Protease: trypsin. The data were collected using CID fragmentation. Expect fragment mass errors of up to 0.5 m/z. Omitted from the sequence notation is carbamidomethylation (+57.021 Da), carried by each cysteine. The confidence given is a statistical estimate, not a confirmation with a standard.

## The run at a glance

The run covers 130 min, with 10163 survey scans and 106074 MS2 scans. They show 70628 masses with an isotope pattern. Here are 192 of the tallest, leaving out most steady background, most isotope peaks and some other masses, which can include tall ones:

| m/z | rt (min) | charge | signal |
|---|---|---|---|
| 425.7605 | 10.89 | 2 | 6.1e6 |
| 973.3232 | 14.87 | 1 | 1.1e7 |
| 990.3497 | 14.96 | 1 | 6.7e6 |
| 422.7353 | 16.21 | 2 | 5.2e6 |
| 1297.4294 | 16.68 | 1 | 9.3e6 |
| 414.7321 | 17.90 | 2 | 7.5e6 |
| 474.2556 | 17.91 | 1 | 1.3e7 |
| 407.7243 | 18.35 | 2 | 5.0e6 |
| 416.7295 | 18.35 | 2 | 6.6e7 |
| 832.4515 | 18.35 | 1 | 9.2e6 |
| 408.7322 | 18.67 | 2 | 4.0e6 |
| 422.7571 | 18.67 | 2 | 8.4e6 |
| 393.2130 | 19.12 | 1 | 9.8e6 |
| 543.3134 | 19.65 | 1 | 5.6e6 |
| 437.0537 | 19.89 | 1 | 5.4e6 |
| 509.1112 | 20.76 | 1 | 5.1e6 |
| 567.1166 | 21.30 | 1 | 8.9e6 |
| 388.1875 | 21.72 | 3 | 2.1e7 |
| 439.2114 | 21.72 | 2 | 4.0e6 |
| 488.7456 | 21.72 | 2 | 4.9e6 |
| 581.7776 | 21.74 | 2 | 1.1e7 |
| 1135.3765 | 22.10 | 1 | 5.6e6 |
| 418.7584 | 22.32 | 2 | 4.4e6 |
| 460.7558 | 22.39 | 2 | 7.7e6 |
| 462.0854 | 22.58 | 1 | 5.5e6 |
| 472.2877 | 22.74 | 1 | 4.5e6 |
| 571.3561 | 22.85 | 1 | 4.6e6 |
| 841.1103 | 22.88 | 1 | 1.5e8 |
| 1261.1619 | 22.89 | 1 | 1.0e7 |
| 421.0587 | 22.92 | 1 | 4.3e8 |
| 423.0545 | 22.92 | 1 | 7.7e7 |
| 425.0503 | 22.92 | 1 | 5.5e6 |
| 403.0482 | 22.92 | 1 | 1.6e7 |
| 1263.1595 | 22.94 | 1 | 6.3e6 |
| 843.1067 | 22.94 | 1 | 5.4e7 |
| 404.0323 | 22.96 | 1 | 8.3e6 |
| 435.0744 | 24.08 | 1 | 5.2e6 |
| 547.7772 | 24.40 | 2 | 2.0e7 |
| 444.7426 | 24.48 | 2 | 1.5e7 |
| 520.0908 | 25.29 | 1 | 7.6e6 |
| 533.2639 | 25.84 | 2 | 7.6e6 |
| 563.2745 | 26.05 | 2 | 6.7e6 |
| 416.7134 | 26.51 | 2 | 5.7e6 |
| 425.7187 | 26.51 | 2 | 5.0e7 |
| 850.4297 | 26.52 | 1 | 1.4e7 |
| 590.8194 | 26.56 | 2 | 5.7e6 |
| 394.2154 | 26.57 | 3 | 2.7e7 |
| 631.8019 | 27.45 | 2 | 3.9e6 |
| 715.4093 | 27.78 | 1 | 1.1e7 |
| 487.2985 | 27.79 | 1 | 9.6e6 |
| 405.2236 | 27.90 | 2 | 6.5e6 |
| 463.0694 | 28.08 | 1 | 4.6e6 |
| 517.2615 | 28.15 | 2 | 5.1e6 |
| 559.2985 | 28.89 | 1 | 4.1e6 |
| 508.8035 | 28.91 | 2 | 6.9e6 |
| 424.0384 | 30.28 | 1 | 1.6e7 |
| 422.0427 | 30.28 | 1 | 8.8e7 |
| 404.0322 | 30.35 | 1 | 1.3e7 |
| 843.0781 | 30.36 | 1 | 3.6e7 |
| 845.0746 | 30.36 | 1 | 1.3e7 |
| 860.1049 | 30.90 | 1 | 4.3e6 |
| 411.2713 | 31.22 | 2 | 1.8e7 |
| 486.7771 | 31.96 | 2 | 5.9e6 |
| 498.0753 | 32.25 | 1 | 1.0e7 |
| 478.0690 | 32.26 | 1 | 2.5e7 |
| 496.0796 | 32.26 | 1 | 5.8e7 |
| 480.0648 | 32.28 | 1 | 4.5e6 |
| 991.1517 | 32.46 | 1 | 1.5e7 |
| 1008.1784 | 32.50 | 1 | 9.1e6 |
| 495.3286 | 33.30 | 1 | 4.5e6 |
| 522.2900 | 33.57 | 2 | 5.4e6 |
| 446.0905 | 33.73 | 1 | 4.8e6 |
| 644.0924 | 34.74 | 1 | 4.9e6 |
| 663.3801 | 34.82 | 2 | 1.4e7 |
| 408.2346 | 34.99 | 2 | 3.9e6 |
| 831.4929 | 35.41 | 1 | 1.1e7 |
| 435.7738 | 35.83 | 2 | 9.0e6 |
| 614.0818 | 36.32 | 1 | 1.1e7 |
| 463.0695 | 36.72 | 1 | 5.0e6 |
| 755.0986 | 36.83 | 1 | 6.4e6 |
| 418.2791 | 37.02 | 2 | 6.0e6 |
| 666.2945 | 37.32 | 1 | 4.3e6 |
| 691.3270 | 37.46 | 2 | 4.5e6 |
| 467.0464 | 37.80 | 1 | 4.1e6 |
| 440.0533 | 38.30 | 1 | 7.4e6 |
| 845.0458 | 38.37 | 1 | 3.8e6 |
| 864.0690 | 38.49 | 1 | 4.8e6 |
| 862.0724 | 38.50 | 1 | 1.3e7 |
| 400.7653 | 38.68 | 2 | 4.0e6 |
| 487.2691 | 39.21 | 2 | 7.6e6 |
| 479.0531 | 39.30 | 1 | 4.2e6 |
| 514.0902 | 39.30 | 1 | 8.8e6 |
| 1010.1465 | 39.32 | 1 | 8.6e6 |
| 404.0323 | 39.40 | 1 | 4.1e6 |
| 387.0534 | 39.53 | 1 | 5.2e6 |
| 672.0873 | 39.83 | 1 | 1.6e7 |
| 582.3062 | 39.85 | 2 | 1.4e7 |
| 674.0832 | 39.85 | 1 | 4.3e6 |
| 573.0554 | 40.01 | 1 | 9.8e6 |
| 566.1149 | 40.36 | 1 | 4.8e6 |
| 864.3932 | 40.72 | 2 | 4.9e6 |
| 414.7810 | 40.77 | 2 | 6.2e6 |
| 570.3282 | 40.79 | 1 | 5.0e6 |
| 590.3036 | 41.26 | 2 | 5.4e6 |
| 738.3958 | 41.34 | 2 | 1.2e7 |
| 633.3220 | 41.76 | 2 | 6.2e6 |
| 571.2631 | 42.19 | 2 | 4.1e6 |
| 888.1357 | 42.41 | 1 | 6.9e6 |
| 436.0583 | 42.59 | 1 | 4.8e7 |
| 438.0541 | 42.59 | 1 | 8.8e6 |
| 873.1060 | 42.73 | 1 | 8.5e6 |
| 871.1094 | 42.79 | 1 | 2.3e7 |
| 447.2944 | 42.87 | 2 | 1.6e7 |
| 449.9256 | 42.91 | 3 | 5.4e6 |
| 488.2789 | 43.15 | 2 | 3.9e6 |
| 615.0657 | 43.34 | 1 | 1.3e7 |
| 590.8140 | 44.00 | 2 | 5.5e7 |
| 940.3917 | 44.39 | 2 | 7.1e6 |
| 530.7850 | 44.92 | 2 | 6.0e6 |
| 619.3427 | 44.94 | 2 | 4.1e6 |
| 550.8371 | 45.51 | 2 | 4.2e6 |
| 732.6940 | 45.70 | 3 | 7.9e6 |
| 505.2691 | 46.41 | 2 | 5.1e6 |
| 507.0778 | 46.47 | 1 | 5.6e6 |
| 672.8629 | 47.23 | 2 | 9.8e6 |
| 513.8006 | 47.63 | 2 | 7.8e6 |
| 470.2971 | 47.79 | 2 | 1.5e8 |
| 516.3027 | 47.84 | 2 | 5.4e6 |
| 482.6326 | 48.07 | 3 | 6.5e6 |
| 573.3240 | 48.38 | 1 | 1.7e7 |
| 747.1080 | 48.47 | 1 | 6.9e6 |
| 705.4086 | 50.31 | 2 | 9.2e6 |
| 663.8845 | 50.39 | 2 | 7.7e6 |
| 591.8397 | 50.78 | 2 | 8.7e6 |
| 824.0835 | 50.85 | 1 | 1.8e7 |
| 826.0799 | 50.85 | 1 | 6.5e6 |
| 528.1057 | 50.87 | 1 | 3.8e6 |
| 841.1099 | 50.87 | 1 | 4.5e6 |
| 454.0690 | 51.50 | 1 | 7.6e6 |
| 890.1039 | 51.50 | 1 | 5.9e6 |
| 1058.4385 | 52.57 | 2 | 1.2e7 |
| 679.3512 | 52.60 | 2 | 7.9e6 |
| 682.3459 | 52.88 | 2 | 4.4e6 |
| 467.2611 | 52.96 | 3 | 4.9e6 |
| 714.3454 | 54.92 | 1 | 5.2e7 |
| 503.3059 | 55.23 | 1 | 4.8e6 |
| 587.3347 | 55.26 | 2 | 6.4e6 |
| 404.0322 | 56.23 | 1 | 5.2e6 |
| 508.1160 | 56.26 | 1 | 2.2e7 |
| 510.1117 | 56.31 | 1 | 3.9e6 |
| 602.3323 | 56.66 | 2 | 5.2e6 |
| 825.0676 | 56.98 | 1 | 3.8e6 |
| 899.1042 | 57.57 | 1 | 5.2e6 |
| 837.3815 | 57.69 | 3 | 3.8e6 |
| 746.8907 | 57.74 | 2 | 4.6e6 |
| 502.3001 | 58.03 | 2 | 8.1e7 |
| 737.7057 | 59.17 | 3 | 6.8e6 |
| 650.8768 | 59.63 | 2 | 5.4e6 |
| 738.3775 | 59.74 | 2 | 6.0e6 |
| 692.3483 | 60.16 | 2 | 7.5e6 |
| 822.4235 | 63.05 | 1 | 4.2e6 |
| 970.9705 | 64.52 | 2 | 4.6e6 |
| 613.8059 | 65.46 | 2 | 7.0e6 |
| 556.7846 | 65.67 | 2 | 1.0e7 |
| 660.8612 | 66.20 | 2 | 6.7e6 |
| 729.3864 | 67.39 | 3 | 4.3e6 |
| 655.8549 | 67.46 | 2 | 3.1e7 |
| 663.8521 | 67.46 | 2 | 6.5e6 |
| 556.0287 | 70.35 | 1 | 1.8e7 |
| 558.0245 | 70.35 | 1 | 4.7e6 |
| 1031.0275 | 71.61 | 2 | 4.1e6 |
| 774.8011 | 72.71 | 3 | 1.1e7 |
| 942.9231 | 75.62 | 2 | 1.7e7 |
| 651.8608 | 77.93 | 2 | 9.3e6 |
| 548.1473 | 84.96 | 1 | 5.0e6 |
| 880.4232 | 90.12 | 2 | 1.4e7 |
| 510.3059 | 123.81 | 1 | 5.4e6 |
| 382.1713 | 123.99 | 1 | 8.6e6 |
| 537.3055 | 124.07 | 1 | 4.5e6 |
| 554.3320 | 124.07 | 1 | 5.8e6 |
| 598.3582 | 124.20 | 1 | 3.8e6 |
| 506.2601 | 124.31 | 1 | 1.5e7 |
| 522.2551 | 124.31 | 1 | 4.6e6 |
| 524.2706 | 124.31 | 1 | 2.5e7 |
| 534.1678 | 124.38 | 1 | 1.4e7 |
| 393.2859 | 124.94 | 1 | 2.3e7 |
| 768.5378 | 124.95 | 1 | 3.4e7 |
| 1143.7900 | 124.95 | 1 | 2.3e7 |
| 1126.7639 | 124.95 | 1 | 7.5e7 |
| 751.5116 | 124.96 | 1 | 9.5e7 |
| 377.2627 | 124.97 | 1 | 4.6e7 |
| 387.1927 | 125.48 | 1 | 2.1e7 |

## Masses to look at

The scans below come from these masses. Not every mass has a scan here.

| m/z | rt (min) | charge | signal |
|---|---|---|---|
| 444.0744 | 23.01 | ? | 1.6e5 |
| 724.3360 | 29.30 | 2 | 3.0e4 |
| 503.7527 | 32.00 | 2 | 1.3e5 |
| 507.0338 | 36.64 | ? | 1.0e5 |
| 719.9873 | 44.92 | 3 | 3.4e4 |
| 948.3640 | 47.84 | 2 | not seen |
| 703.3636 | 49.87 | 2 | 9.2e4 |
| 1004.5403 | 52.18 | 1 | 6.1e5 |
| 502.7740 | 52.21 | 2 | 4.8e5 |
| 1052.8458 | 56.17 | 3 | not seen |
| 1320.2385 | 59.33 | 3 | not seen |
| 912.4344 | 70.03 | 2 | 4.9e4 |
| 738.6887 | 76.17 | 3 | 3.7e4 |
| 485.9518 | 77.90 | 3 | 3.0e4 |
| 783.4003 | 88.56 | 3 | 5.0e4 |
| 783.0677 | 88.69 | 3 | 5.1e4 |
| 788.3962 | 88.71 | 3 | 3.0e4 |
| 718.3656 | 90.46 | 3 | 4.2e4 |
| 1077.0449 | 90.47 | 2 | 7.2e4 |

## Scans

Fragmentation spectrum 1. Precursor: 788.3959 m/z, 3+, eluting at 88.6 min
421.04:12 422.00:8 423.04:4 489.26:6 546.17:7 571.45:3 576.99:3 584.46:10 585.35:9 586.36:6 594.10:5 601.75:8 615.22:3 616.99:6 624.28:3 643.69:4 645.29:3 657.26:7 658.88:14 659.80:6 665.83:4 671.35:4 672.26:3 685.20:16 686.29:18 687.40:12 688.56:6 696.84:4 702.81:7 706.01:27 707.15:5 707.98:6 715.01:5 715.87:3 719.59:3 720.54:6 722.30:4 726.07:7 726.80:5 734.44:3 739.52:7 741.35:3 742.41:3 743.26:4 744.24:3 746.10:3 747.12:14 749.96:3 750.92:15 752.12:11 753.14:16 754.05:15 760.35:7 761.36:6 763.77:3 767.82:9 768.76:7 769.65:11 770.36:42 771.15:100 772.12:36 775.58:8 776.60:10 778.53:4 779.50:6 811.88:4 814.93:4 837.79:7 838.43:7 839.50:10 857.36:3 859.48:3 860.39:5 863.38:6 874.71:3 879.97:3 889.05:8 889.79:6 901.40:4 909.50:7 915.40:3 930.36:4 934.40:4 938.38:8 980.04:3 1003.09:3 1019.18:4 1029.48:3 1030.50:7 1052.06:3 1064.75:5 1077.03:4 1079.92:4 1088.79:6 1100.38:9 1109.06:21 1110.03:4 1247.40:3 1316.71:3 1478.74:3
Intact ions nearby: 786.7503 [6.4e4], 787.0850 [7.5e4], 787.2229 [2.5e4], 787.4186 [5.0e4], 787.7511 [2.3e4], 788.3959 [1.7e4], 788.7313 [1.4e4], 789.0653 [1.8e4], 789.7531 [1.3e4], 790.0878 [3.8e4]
Explained peaks: 489.26 = y4 | 546.17 = y5 +G | 645.29 = y6 +V | 863.38 = y8 +AM[+15.9949] | 934.40 = y9 +A | 838.43 = y16++ | 930.36 = b9 | 750.92 = b15++ | 1109.06 = b22++ | 938.38 = y18++ or b19++ | 1100.38 = b11 or b22-H2O++
ID: LSGETTVQNAVTEVAAM[+15.9949]VGENVK - very likely

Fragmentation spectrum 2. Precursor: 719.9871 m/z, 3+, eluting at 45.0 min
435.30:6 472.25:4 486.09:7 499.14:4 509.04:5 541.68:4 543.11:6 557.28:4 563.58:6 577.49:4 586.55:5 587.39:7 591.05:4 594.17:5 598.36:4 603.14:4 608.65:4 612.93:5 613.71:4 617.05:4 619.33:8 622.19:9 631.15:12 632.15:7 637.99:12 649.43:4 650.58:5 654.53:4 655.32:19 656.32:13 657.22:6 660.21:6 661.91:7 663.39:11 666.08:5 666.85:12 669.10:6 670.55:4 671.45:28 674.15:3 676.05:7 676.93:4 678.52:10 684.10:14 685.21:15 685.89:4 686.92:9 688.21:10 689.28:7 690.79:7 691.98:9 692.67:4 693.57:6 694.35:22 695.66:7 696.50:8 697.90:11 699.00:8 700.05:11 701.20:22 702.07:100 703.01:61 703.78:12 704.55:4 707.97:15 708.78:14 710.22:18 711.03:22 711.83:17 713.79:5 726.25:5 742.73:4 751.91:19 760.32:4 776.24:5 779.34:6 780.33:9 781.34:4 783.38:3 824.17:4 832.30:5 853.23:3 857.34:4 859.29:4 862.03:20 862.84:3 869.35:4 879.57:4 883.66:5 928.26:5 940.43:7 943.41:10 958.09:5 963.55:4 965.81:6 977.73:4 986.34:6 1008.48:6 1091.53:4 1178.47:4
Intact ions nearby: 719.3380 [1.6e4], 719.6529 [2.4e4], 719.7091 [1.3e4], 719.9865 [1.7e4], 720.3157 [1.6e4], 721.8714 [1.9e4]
Explained peaks: none
ID: none found

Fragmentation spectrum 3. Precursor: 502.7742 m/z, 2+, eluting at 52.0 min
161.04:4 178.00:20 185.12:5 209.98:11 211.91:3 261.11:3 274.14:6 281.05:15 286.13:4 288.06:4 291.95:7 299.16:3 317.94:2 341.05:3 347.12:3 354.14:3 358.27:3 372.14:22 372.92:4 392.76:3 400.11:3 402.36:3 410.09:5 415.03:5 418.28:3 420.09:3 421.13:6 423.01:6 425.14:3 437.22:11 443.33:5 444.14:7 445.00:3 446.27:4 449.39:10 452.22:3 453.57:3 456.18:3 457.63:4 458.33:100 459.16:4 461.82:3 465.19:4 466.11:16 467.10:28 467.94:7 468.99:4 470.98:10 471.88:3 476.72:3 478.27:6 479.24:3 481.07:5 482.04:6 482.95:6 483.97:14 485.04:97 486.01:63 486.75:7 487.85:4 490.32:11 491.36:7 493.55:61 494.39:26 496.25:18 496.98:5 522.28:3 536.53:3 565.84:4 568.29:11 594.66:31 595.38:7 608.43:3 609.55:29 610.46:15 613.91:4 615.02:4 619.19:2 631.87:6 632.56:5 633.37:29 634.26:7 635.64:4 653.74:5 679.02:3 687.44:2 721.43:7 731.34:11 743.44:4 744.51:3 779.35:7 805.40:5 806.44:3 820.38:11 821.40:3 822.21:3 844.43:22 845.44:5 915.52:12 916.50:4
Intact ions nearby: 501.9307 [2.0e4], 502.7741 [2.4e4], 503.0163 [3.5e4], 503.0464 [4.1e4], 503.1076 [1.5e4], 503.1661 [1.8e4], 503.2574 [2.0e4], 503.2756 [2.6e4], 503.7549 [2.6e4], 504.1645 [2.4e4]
Explained peaks: 161.04 = y2 +AA | 274.14 = y3 +L | 437.22 = y4 +Y | 633.37 = y6 +PV | 372.14 = b5 | 568.29 = b7 +PV | 731.34 = b8 +Y | 844.43 = b9 +L | 915.52 = b10 +A | 354.14 = b5-H2O | 493.55 = prec-H2O++ | 634.26 = y6 iso1 | 845.44 = b9 iso1 | 916.50 = b10 iso1
ID: VGSGAPVYLAA - near certain

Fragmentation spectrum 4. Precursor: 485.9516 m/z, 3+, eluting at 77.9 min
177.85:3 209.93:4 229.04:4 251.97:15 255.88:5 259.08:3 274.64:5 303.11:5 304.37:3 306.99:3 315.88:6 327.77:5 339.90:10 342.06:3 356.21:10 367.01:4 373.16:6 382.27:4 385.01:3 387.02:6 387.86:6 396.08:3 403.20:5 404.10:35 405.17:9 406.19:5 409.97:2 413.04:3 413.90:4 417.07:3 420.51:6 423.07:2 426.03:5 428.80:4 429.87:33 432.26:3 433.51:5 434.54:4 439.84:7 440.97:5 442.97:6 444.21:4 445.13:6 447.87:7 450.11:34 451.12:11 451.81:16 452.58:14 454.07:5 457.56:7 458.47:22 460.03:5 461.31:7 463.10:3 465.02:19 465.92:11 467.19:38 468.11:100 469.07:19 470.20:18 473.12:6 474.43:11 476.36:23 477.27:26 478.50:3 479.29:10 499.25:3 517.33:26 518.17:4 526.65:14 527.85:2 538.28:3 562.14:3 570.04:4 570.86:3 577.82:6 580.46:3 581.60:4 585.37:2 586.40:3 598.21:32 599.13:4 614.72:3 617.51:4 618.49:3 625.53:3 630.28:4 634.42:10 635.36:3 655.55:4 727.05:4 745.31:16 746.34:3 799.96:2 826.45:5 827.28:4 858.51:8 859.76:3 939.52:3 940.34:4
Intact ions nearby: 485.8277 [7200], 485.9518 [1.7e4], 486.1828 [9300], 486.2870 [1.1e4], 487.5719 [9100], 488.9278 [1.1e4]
Explained peaks: 303.11 = y3 +VGK | 404.10 = y4 +T | 517.33 = y5 +I | 630.28 = y6 +L | 745.31 = y7 +D | 858.51 = y8 +L | 429.87 = y8++ | 634.42 = y12++ | 598.21 = b6 | 356.21 = b7++ +L | 826.45 = b8 +D | 939.52 = b9 +L | 526.65 = b10++ +I | 477.27 = y9-H2O++ | 467.19 = b5-H2O | 468.11 = b5-NH3 | 405.17 = y4 iso1 | 469.07 = b5-NH3 iso1 | 518.17 = y5 iso1 | 599.13 = b6 iso1 | 746.34 = y7 iso1
ID: TSPQAILDLITVGK - near certain

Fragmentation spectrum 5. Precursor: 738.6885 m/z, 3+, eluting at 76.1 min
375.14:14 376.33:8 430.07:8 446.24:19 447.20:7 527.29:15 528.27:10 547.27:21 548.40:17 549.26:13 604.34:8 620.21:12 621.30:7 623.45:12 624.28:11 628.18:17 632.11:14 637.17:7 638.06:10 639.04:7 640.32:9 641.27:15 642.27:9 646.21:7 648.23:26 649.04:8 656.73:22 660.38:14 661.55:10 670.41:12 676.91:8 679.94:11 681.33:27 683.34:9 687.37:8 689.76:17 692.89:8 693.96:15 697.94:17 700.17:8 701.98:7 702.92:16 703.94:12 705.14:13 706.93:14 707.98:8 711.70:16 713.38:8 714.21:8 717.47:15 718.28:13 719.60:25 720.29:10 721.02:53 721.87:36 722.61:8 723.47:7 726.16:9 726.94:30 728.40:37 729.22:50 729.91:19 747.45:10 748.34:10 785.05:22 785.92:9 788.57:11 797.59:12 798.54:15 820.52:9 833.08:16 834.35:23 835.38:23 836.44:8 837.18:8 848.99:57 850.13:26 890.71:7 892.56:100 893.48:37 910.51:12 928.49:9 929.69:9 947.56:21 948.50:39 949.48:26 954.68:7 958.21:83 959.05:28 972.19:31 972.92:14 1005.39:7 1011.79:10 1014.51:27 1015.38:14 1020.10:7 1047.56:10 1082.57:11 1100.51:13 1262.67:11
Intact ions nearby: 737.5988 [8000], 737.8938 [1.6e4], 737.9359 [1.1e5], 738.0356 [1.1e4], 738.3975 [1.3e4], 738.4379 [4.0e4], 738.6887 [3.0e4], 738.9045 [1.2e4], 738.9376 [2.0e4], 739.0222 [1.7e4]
Explained peaks: 620.21 = y5 | 679.94 = y11++ | 728.40 = y12++ +P | 785.05 = y13++ +L | 820.52 = y14++ +A | 848.99 = y15++ +G | 892.56 = y16++ +S | 958.21 = y17++ +M | 1014.51 = y18++ +L | 676.91 = y18+++ | 430.07 = b4 | 683.34 = b13++ | 797.59 = b15++ +DL | 833.08 = b16++ +A | 890.71 = b17++ +D | 954.68 = b18++ +Q | 1020.10 = b19++ +M | 1005.39 = y18-H2O++
ID: ANLMSGALPHEMLDLADQMR with an M+1 precursor - near certain

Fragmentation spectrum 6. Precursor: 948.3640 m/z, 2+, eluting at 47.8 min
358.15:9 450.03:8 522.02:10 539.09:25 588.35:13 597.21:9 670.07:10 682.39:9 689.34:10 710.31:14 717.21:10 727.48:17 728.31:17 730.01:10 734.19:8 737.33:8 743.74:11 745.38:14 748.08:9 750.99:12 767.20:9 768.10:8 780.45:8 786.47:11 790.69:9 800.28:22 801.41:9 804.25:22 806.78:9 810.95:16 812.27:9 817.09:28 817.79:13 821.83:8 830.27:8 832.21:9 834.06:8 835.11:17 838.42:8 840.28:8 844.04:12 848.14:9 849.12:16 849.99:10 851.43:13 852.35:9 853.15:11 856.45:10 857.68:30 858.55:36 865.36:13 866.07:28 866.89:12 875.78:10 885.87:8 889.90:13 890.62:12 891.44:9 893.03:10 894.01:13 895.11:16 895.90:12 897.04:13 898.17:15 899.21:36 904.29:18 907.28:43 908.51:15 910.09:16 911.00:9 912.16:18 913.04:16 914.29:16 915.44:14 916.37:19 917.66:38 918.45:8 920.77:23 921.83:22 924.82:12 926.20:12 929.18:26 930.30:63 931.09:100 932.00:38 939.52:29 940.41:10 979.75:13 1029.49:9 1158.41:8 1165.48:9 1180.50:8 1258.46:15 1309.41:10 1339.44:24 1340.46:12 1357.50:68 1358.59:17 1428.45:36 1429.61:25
Explained peaks: 812.27 = y8 | 1339.44 = y12 | 717.21 = b5 | 832.21 = b6 +D | 1258.46 = b10 | 1357.50 = b11 +V | 1428.45 = b12 +A | 929.18 = b7-H2O | 734.19 = b13-H2O++ | 804.25 = a6 | 539.09 = y5 or b4-H2O | 939.52 = prec-H2O++ | 1340.46 = y12 iso1 | 1358.59 = b11 iso1 | 1429.61 = b12 iso1
ID: YVYMCDDHSSVAGNDY - near certain

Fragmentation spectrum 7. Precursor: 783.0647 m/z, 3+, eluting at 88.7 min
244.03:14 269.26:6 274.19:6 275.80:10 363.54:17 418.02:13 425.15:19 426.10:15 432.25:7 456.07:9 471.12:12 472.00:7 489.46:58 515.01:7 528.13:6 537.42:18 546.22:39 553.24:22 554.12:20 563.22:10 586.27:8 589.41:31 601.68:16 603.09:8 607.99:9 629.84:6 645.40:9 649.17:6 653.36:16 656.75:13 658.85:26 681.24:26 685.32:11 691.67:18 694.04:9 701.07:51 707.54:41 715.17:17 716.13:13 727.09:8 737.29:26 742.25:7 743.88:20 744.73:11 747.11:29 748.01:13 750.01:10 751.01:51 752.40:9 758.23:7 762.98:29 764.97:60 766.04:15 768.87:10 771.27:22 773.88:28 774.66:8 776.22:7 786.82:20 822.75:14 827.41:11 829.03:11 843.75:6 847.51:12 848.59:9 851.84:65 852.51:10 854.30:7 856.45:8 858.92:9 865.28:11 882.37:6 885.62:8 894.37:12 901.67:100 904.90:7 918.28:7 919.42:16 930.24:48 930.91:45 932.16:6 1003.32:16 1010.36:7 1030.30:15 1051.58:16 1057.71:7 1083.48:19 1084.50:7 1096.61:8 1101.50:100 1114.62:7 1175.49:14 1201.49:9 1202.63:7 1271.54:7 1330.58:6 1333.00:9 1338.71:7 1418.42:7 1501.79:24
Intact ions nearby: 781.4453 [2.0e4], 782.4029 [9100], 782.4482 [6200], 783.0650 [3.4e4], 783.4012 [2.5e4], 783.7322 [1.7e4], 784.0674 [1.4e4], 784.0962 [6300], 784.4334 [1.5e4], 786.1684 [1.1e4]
Relative to scan 1, the neutral mass is about 15.99 Da lighter. Shared peaks include that scan's b15++, y4, y5 and y6. Moved by the same mass, divided by the ion's charge: that scan's b22++ to 1101.50, y8 to 847.51.
Explained peaks: 489.46 = y4 | 546.22 = y5 +G | 645.40 = y6 +V | 847.51 = y8 +AM | 930.91 = y18++ | 589.41 = b6 | 601.68 = b12++ | 1330.58 = b13 +E | 751.01 = b15++ +VA | 786.82 = b16++ +A | 851.84 = b17++ +M | 901.67 = b18++ +V | 930.24 = b19++ +G | 1051.58 = b21++ +EN | 1101.50 = b22++ +V
ID: LSGETTVQNAVTEVAAMVGENVK - near certain

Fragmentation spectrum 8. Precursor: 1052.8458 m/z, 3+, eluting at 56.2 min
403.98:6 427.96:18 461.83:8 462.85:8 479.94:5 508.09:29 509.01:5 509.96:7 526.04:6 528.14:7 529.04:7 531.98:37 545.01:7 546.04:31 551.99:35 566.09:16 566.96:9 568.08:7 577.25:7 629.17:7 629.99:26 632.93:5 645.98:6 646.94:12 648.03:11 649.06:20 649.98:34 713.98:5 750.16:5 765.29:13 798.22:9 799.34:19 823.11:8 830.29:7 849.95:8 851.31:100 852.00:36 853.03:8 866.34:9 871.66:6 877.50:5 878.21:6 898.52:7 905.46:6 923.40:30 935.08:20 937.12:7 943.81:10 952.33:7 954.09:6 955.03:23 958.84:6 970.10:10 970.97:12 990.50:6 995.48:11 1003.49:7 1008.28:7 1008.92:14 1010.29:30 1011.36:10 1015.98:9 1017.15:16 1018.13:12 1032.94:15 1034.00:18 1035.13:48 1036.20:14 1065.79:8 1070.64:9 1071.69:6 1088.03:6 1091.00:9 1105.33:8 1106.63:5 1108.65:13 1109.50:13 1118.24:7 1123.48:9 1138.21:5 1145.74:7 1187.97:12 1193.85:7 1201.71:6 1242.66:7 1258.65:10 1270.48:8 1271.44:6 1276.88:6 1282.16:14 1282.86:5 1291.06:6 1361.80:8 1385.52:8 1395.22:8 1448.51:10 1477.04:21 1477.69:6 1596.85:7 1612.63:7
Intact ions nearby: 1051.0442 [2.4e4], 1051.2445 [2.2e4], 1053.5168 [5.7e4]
Explained peaks: 462.85 = y4 | 577.25 = y6 +GG | 765.29 = y8 +ST | 866.34 = y9 +T | 923.40 = y10 +G | 1010.29 = y11 +S | 1123.48 = y12 +L | 1270.48 = y13 +F | 1385.52 = y14 +D | 1612.63 = y16 +NL | 1070.64 = y21++ | 1361.80 = y27++ | 531.98 = b5 | 1258.65 = b12 | 629.99 = b12++ | 943.81 = b18++ | 1448.51 = b29++ | 1105.33 = y12-H2O | 1017.15 = b10 or b19++ | 1011.36 = y11 iso1 | 1271.44 = y13 iso1
ID: ISPHPVSGQNLQSAQNLDFLSGTSTGGSNSR - near certain

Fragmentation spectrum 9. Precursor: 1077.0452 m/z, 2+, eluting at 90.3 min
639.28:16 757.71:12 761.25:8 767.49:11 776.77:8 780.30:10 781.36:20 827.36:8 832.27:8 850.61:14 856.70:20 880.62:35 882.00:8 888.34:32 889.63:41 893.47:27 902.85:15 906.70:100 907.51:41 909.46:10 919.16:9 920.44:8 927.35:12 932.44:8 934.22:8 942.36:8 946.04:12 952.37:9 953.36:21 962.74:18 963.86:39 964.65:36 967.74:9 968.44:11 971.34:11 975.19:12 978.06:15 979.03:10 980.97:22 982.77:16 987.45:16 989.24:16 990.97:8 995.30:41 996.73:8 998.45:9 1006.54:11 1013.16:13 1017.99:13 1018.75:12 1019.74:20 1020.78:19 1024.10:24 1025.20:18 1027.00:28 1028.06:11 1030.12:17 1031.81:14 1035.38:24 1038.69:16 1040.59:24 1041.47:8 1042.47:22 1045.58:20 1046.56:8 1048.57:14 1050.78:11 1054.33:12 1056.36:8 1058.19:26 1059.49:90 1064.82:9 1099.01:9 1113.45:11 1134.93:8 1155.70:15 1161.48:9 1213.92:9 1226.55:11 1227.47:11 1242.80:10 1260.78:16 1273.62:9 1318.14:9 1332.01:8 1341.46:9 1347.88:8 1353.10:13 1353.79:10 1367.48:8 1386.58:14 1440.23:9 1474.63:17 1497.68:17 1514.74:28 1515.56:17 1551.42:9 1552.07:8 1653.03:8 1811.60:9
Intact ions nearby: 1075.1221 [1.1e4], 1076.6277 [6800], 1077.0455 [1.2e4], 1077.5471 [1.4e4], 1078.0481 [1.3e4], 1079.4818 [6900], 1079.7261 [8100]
Explained peaks: 780.30 = y6 | 893.47 = y7 +I | 1040.59 = y8 +F | 1155.70 = y9 +D | 1226.55 = y10 +A | 1386.58 = y11 +C | 1514.74 = y12 +Q | 906.70 = y15++ +PSL | 963.86 = y16++ +D | 639.28 = b6 | 767.49 = b7 +Q | 927.35 = b8 +C | 998.45 = b9 +A | 1113.45 = b10 +D | 1260.78 = b11 +F | 909.46 = b8-H2O | 1041.47 = y8 iso1 | 1515.56 = y12 iso1
ID: LLDPSLQCADFIYEELVK - near certain

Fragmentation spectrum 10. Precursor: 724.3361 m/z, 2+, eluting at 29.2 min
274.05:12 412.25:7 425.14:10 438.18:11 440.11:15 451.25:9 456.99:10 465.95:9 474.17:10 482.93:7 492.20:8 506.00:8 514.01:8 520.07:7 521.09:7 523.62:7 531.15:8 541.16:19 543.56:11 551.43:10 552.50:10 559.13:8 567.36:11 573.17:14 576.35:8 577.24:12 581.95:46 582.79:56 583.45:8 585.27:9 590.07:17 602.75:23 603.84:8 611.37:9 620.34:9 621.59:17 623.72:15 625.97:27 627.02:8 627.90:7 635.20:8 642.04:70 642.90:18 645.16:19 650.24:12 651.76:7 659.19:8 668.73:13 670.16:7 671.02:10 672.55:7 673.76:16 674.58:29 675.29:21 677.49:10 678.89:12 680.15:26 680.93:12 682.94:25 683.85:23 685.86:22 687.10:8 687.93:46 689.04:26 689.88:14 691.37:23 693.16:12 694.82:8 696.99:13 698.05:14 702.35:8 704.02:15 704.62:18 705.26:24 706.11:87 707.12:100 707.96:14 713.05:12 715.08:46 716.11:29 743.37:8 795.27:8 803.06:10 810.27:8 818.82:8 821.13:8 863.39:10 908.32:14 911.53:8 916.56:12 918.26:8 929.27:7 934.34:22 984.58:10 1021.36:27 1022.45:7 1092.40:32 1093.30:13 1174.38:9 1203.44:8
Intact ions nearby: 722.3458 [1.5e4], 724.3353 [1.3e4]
Explained peaks: 274.05 = y2 +VR | 590.07 = y5 +NSD | 705.26 = y6 +D | 934.34 = y8 +ND | 1021.36 = y9 +S | 1092.40 = y10 +A | 743.37 = b7 | 1174.38 = b11 | 573.17 = y5-NH3 | 611.37 = y11++ or b6-NH3 | 715.08 = prec-H2O++ | 1022.45 = y9 iso1 | 1093.30 = y10 iso1
ID: LLEASNDDNSDVR - near certain

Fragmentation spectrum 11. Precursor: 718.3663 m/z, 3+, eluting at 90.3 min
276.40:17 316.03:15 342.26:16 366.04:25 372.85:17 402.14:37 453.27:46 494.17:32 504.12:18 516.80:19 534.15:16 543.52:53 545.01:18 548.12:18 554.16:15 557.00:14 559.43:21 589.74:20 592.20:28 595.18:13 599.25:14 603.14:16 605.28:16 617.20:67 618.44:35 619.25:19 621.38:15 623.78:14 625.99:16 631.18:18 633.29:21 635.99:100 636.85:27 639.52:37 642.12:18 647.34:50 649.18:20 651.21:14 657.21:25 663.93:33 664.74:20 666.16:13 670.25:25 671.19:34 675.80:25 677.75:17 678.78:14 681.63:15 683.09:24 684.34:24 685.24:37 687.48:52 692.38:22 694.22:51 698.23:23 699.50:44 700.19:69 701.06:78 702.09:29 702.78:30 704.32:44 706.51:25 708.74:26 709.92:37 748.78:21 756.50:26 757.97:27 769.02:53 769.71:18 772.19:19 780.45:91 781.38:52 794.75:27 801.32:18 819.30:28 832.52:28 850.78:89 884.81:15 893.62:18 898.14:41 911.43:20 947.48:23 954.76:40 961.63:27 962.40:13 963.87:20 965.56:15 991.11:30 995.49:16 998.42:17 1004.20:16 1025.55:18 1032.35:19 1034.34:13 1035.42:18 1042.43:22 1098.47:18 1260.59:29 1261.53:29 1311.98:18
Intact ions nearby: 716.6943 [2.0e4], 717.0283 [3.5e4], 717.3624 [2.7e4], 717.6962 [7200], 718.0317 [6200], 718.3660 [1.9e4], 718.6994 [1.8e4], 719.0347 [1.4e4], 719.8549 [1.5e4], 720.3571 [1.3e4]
Same neutral mass as scan 9, at another charge and at about the same time. The peaks in common include that scan's b6, b9, b11, y6 and y7.
Explained peaks: 617.20 = y5 | 780.45 = y6 +Y | 893.62 = y7 +I | 694.22 = y11++ | 757.97 = y12++ +Q | 342.26 = b3 +LLD | 639.52 = b6 +PSL | 998.42 = b9 +QCA | 1260.59 = b11 +DF | 687.48 = b12++ +I | 769.02 = b13++ +Y | 898.14 = b15++ +EE | 954.76 = b16++ +L | 1004.20 = b17++ +V | 621.38 = b6-H2O | 781.38 = y6 iso1
ID: LLDPSLQCADFIYEELVK - very likely

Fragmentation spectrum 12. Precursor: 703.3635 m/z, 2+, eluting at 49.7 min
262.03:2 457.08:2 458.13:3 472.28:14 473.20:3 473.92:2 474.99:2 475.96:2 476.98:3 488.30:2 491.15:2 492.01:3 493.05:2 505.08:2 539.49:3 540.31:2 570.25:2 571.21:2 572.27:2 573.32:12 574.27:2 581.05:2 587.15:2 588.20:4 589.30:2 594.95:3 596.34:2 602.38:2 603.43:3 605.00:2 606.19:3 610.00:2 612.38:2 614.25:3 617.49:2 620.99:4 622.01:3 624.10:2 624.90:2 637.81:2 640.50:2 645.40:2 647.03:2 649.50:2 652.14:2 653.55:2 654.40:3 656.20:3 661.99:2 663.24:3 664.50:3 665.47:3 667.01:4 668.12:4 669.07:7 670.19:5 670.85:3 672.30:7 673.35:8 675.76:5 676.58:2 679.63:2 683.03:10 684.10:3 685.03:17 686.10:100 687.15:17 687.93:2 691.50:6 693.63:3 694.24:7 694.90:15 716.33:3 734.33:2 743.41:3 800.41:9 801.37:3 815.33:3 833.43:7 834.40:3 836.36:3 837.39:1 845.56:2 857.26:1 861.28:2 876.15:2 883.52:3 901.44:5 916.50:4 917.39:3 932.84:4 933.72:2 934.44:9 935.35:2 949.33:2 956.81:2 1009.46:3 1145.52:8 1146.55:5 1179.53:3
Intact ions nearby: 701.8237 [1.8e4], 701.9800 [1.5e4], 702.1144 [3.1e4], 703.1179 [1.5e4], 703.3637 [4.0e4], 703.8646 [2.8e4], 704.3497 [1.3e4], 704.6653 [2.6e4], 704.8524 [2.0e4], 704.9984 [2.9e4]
Explained peaks: 472.28 = y4 | 573.32 = y5 +T | 672.30 = y6 +V | 743.41 = y7 +A | 800.41 = y8 +G | 901.44 = y9 +T | 1145.52 = y11 +DE | 606.19 = b5 | 663.24 = b6 +G | 734.33 = b7 +A | 833.43 = b8 +V | 934.44 = b9 +T | 654.40 = y6-H2O | 883.52 = y9-H2O | 588.20 = b5-H2O | 716.33 = b7-H2O | 815.33 = b8-H2O | 916.50 = b9-H2O | 473.20 = y4 iso1 | 574.27 = y5 iso1 | 589.30 = b5-H2O iso1 | 801.37 = y8 iso1 | 834.40 = b8 iso1 | 917.39 = b9-H2O iso1 | 935.35 = b9 iso1 | 1146.55 = y11 iso1
ID: FIDETGAVTPLDK - near certain

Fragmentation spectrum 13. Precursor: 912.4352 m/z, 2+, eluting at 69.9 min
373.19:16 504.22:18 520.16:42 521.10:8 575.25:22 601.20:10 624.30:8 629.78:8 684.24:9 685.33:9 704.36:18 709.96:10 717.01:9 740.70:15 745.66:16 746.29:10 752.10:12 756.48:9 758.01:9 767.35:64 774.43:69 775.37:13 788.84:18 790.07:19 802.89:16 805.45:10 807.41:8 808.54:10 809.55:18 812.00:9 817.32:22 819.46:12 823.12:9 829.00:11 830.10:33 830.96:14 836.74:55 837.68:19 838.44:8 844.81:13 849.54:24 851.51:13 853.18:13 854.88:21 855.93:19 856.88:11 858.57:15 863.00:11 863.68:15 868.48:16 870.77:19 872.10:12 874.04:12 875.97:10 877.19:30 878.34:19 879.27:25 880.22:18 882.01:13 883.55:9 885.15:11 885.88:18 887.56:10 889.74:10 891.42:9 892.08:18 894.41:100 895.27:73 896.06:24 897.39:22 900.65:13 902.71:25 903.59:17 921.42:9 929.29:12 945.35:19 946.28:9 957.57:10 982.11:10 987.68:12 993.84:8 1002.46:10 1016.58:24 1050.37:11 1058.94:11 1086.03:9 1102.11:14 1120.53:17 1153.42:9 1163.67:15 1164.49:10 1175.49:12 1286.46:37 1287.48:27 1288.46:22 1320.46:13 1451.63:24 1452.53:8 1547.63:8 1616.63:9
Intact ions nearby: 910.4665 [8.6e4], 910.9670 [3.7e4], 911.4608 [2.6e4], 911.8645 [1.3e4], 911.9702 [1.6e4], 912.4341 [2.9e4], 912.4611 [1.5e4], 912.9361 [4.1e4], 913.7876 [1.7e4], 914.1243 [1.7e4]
Explained peaks: 373.19 = y3 +PTR | 504.22 = y4 +M | 575.25 = y5 +A | 704.36 = y6 +E | 817.32 = y7 +L | 945.35 = y8 +Q | 1016.58 = y9 +A | 1163.67 = y10 +F | 1547.63 = y14 | 774.43 = y14++ | 879.27 = b8 | 1120.53 = b10 +QL | 1320.46 = b12 +EA | 1451.63 = b13 +M | 946.28 = y8 iso1 | 1164.49 = y10 iso1 | 1452.53 = b13 iso1
ID: LYGPDDFAQLEAMPTR - near certain

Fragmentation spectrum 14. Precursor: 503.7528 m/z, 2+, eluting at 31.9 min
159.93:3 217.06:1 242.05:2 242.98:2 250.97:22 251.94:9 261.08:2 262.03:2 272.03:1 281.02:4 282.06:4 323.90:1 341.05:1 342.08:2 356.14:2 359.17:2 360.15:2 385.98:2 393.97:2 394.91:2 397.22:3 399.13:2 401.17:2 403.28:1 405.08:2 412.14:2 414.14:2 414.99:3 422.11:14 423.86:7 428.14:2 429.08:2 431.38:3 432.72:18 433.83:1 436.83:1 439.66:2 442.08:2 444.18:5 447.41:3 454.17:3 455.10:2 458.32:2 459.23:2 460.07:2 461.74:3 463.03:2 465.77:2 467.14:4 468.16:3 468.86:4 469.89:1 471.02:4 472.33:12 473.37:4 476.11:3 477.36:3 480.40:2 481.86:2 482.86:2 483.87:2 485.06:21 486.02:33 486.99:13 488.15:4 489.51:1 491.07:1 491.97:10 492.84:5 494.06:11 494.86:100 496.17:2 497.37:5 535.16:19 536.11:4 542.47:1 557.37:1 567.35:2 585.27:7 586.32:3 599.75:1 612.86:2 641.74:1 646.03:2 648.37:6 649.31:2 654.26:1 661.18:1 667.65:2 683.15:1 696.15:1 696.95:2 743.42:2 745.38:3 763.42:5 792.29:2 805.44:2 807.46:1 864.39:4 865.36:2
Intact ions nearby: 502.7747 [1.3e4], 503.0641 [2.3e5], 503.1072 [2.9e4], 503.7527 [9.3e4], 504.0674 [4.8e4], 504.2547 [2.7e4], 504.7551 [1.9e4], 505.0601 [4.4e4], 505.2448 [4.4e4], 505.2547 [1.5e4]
Explained peaks: 262.03 = y2 +SR | 422.11 = y3 +C | 535.16 = y4 +I | 648.37 = y5 +I | 763.42 = y6 +D | 864.39 = y7 +T | 432.72 = y7++ | 359.17 = b4 | 472.33 = b5 +I | 585.27 = b6 +I | 454.17 = b5-H2O | 567.35 = b6-H2O | 494.86 = prec-H2O++ | 473.37 = b5 iso1 | 536.11 = y4 iso1 | 586.32 = b6 iso1 | 649.31 = y5 iso1 | 865.36 = y7 iso1
ID: AATDIICSR - near certain

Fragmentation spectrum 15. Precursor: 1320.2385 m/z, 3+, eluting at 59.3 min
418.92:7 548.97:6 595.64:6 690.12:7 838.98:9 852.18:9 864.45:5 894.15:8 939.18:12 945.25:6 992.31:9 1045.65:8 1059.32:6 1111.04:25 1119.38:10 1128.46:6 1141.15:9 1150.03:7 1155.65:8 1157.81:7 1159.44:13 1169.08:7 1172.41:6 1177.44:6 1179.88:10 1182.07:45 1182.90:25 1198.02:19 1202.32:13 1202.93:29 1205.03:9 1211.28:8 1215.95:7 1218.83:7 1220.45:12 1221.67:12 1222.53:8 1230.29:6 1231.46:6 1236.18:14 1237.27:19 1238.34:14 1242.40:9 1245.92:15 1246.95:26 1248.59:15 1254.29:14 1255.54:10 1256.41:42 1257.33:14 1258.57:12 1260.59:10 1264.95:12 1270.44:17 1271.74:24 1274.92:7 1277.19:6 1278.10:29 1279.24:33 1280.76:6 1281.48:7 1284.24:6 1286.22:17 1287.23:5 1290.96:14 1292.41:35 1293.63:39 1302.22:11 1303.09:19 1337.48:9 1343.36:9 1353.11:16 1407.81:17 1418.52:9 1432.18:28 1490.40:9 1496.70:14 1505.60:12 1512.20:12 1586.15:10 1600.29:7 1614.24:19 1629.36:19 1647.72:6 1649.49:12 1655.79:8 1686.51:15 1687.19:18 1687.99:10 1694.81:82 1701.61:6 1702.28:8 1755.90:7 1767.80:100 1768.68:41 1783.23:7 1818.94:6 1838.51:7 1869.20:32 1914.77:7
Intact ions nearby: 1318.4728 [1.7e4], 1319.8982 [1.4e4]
Explained peaks: none
ID: none found

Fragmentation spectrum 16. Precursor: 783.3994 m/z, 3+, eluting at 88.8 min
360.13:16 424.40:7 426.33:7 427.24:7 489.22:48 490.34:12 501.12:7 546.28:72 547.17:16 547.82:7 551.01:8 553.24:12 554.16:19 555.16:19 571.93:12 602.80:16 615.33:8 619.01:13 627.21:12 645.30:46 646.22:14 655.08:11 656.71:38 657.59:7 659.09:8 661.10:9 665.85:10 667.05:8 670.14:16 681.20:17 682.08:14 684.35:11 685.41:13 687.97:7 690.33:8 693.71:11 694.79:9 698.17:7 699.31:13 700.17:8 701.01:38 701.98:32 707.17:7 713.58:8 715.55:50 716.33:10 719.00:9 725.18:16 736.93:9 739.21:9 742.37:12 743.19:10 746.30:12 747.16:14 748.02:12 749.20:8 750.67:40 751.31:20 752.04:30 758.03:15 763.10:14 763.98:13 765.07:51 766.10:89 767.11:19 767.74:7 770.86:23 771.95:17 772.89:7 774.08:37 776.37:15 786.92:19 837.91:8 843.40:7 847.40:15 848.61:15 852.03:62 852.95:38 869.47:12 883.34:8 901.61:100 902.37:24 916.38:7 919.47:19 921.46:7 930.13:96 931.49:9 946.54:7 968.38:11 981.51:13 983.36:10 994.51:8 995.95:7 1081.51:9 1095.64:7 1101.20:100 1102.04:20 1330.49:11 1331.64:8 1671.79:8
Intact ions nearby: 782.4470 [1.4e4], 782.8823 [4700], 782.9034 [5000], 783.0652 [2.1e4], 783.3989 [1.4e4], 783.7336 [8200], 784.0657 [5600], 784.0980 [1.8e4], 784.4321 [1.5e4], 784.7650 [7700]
Explained peaks: 360.13 = y3 +NVK | 489.22 = y4 +E | 546.28 = y5 +G | 645.30 = y6 +V | 776.37 = y7 +M | 847.40 = y8 +A | 424.40 = y8++ | 766.10 = y15++ | 551.01 = b11++ | 1330.49 = b13 +TE | 665.85 = b13++ | 715.55 = b14++ +V | 750.67 = b15++ +A | 852.03 = b17++ +AM | 901.61 = b18++ +V | 930.13 = b19++ +G | 994.51 = b20++ +E | 1101.20 = b22++ +NV | 627.21 = y6-H2O | 983.36 = b10-H2O | 656.71 = b13-H2O++ | 490.34 = y4 iso1 | 547.17 = y5 iso1 | 646.22 = y6 iso1 | 1331.64 = b13 iso1
ID: LSGETTVQNAVTEVAAMVGENVK with an M+1 precursor - very likely

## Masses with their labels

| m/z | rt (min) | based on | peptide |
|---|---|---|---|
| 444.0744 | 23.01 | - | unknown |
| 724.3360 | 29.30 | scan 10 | LLEASNDDNSDVR |
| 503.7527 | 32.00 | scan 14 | AATDIICSR |
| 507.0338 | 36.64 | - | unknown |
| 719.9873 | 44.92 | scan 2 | unknown |
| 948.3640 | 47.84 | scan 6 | YVYMCDDHSSVAGNDY |
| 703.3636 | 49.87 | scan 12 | FIDETGAVTPLDK |
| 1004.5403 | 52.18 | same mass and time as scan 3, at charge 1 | VGSGAPVYLAA |
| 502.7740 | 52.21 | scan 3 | VGSGAPVYLAA |
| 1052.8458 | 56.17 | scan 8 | ISPHPVSGQNLQSAQNLDFLSGTSTGGSNSR |
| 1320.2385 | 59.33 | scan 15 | unknown |
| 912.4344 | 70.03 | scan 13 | LYGPDDFAQLEAMPTR |
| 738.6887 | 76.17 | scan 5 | ANLMSGALPHEMLDLADQMR with an M+1 precursor |
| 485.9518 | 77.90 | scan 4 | TSPQAILDLITVGK |
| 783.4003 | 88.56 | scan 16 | LSGETTVQNAVTEVAAMVGENVK with an M+1 precursor |
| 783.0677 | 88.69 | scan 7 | LSGETTVQNAVTEVAAMVGENVK |
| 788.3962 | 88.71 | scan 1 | LSGETTVQNAVTEVAAM[+15.9949]VGENVK |
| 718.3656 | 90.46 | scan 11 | LLDPSLQCADFIYEELVK |
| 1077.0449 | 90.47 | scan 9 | LLDPSLQCADFIYEELVK |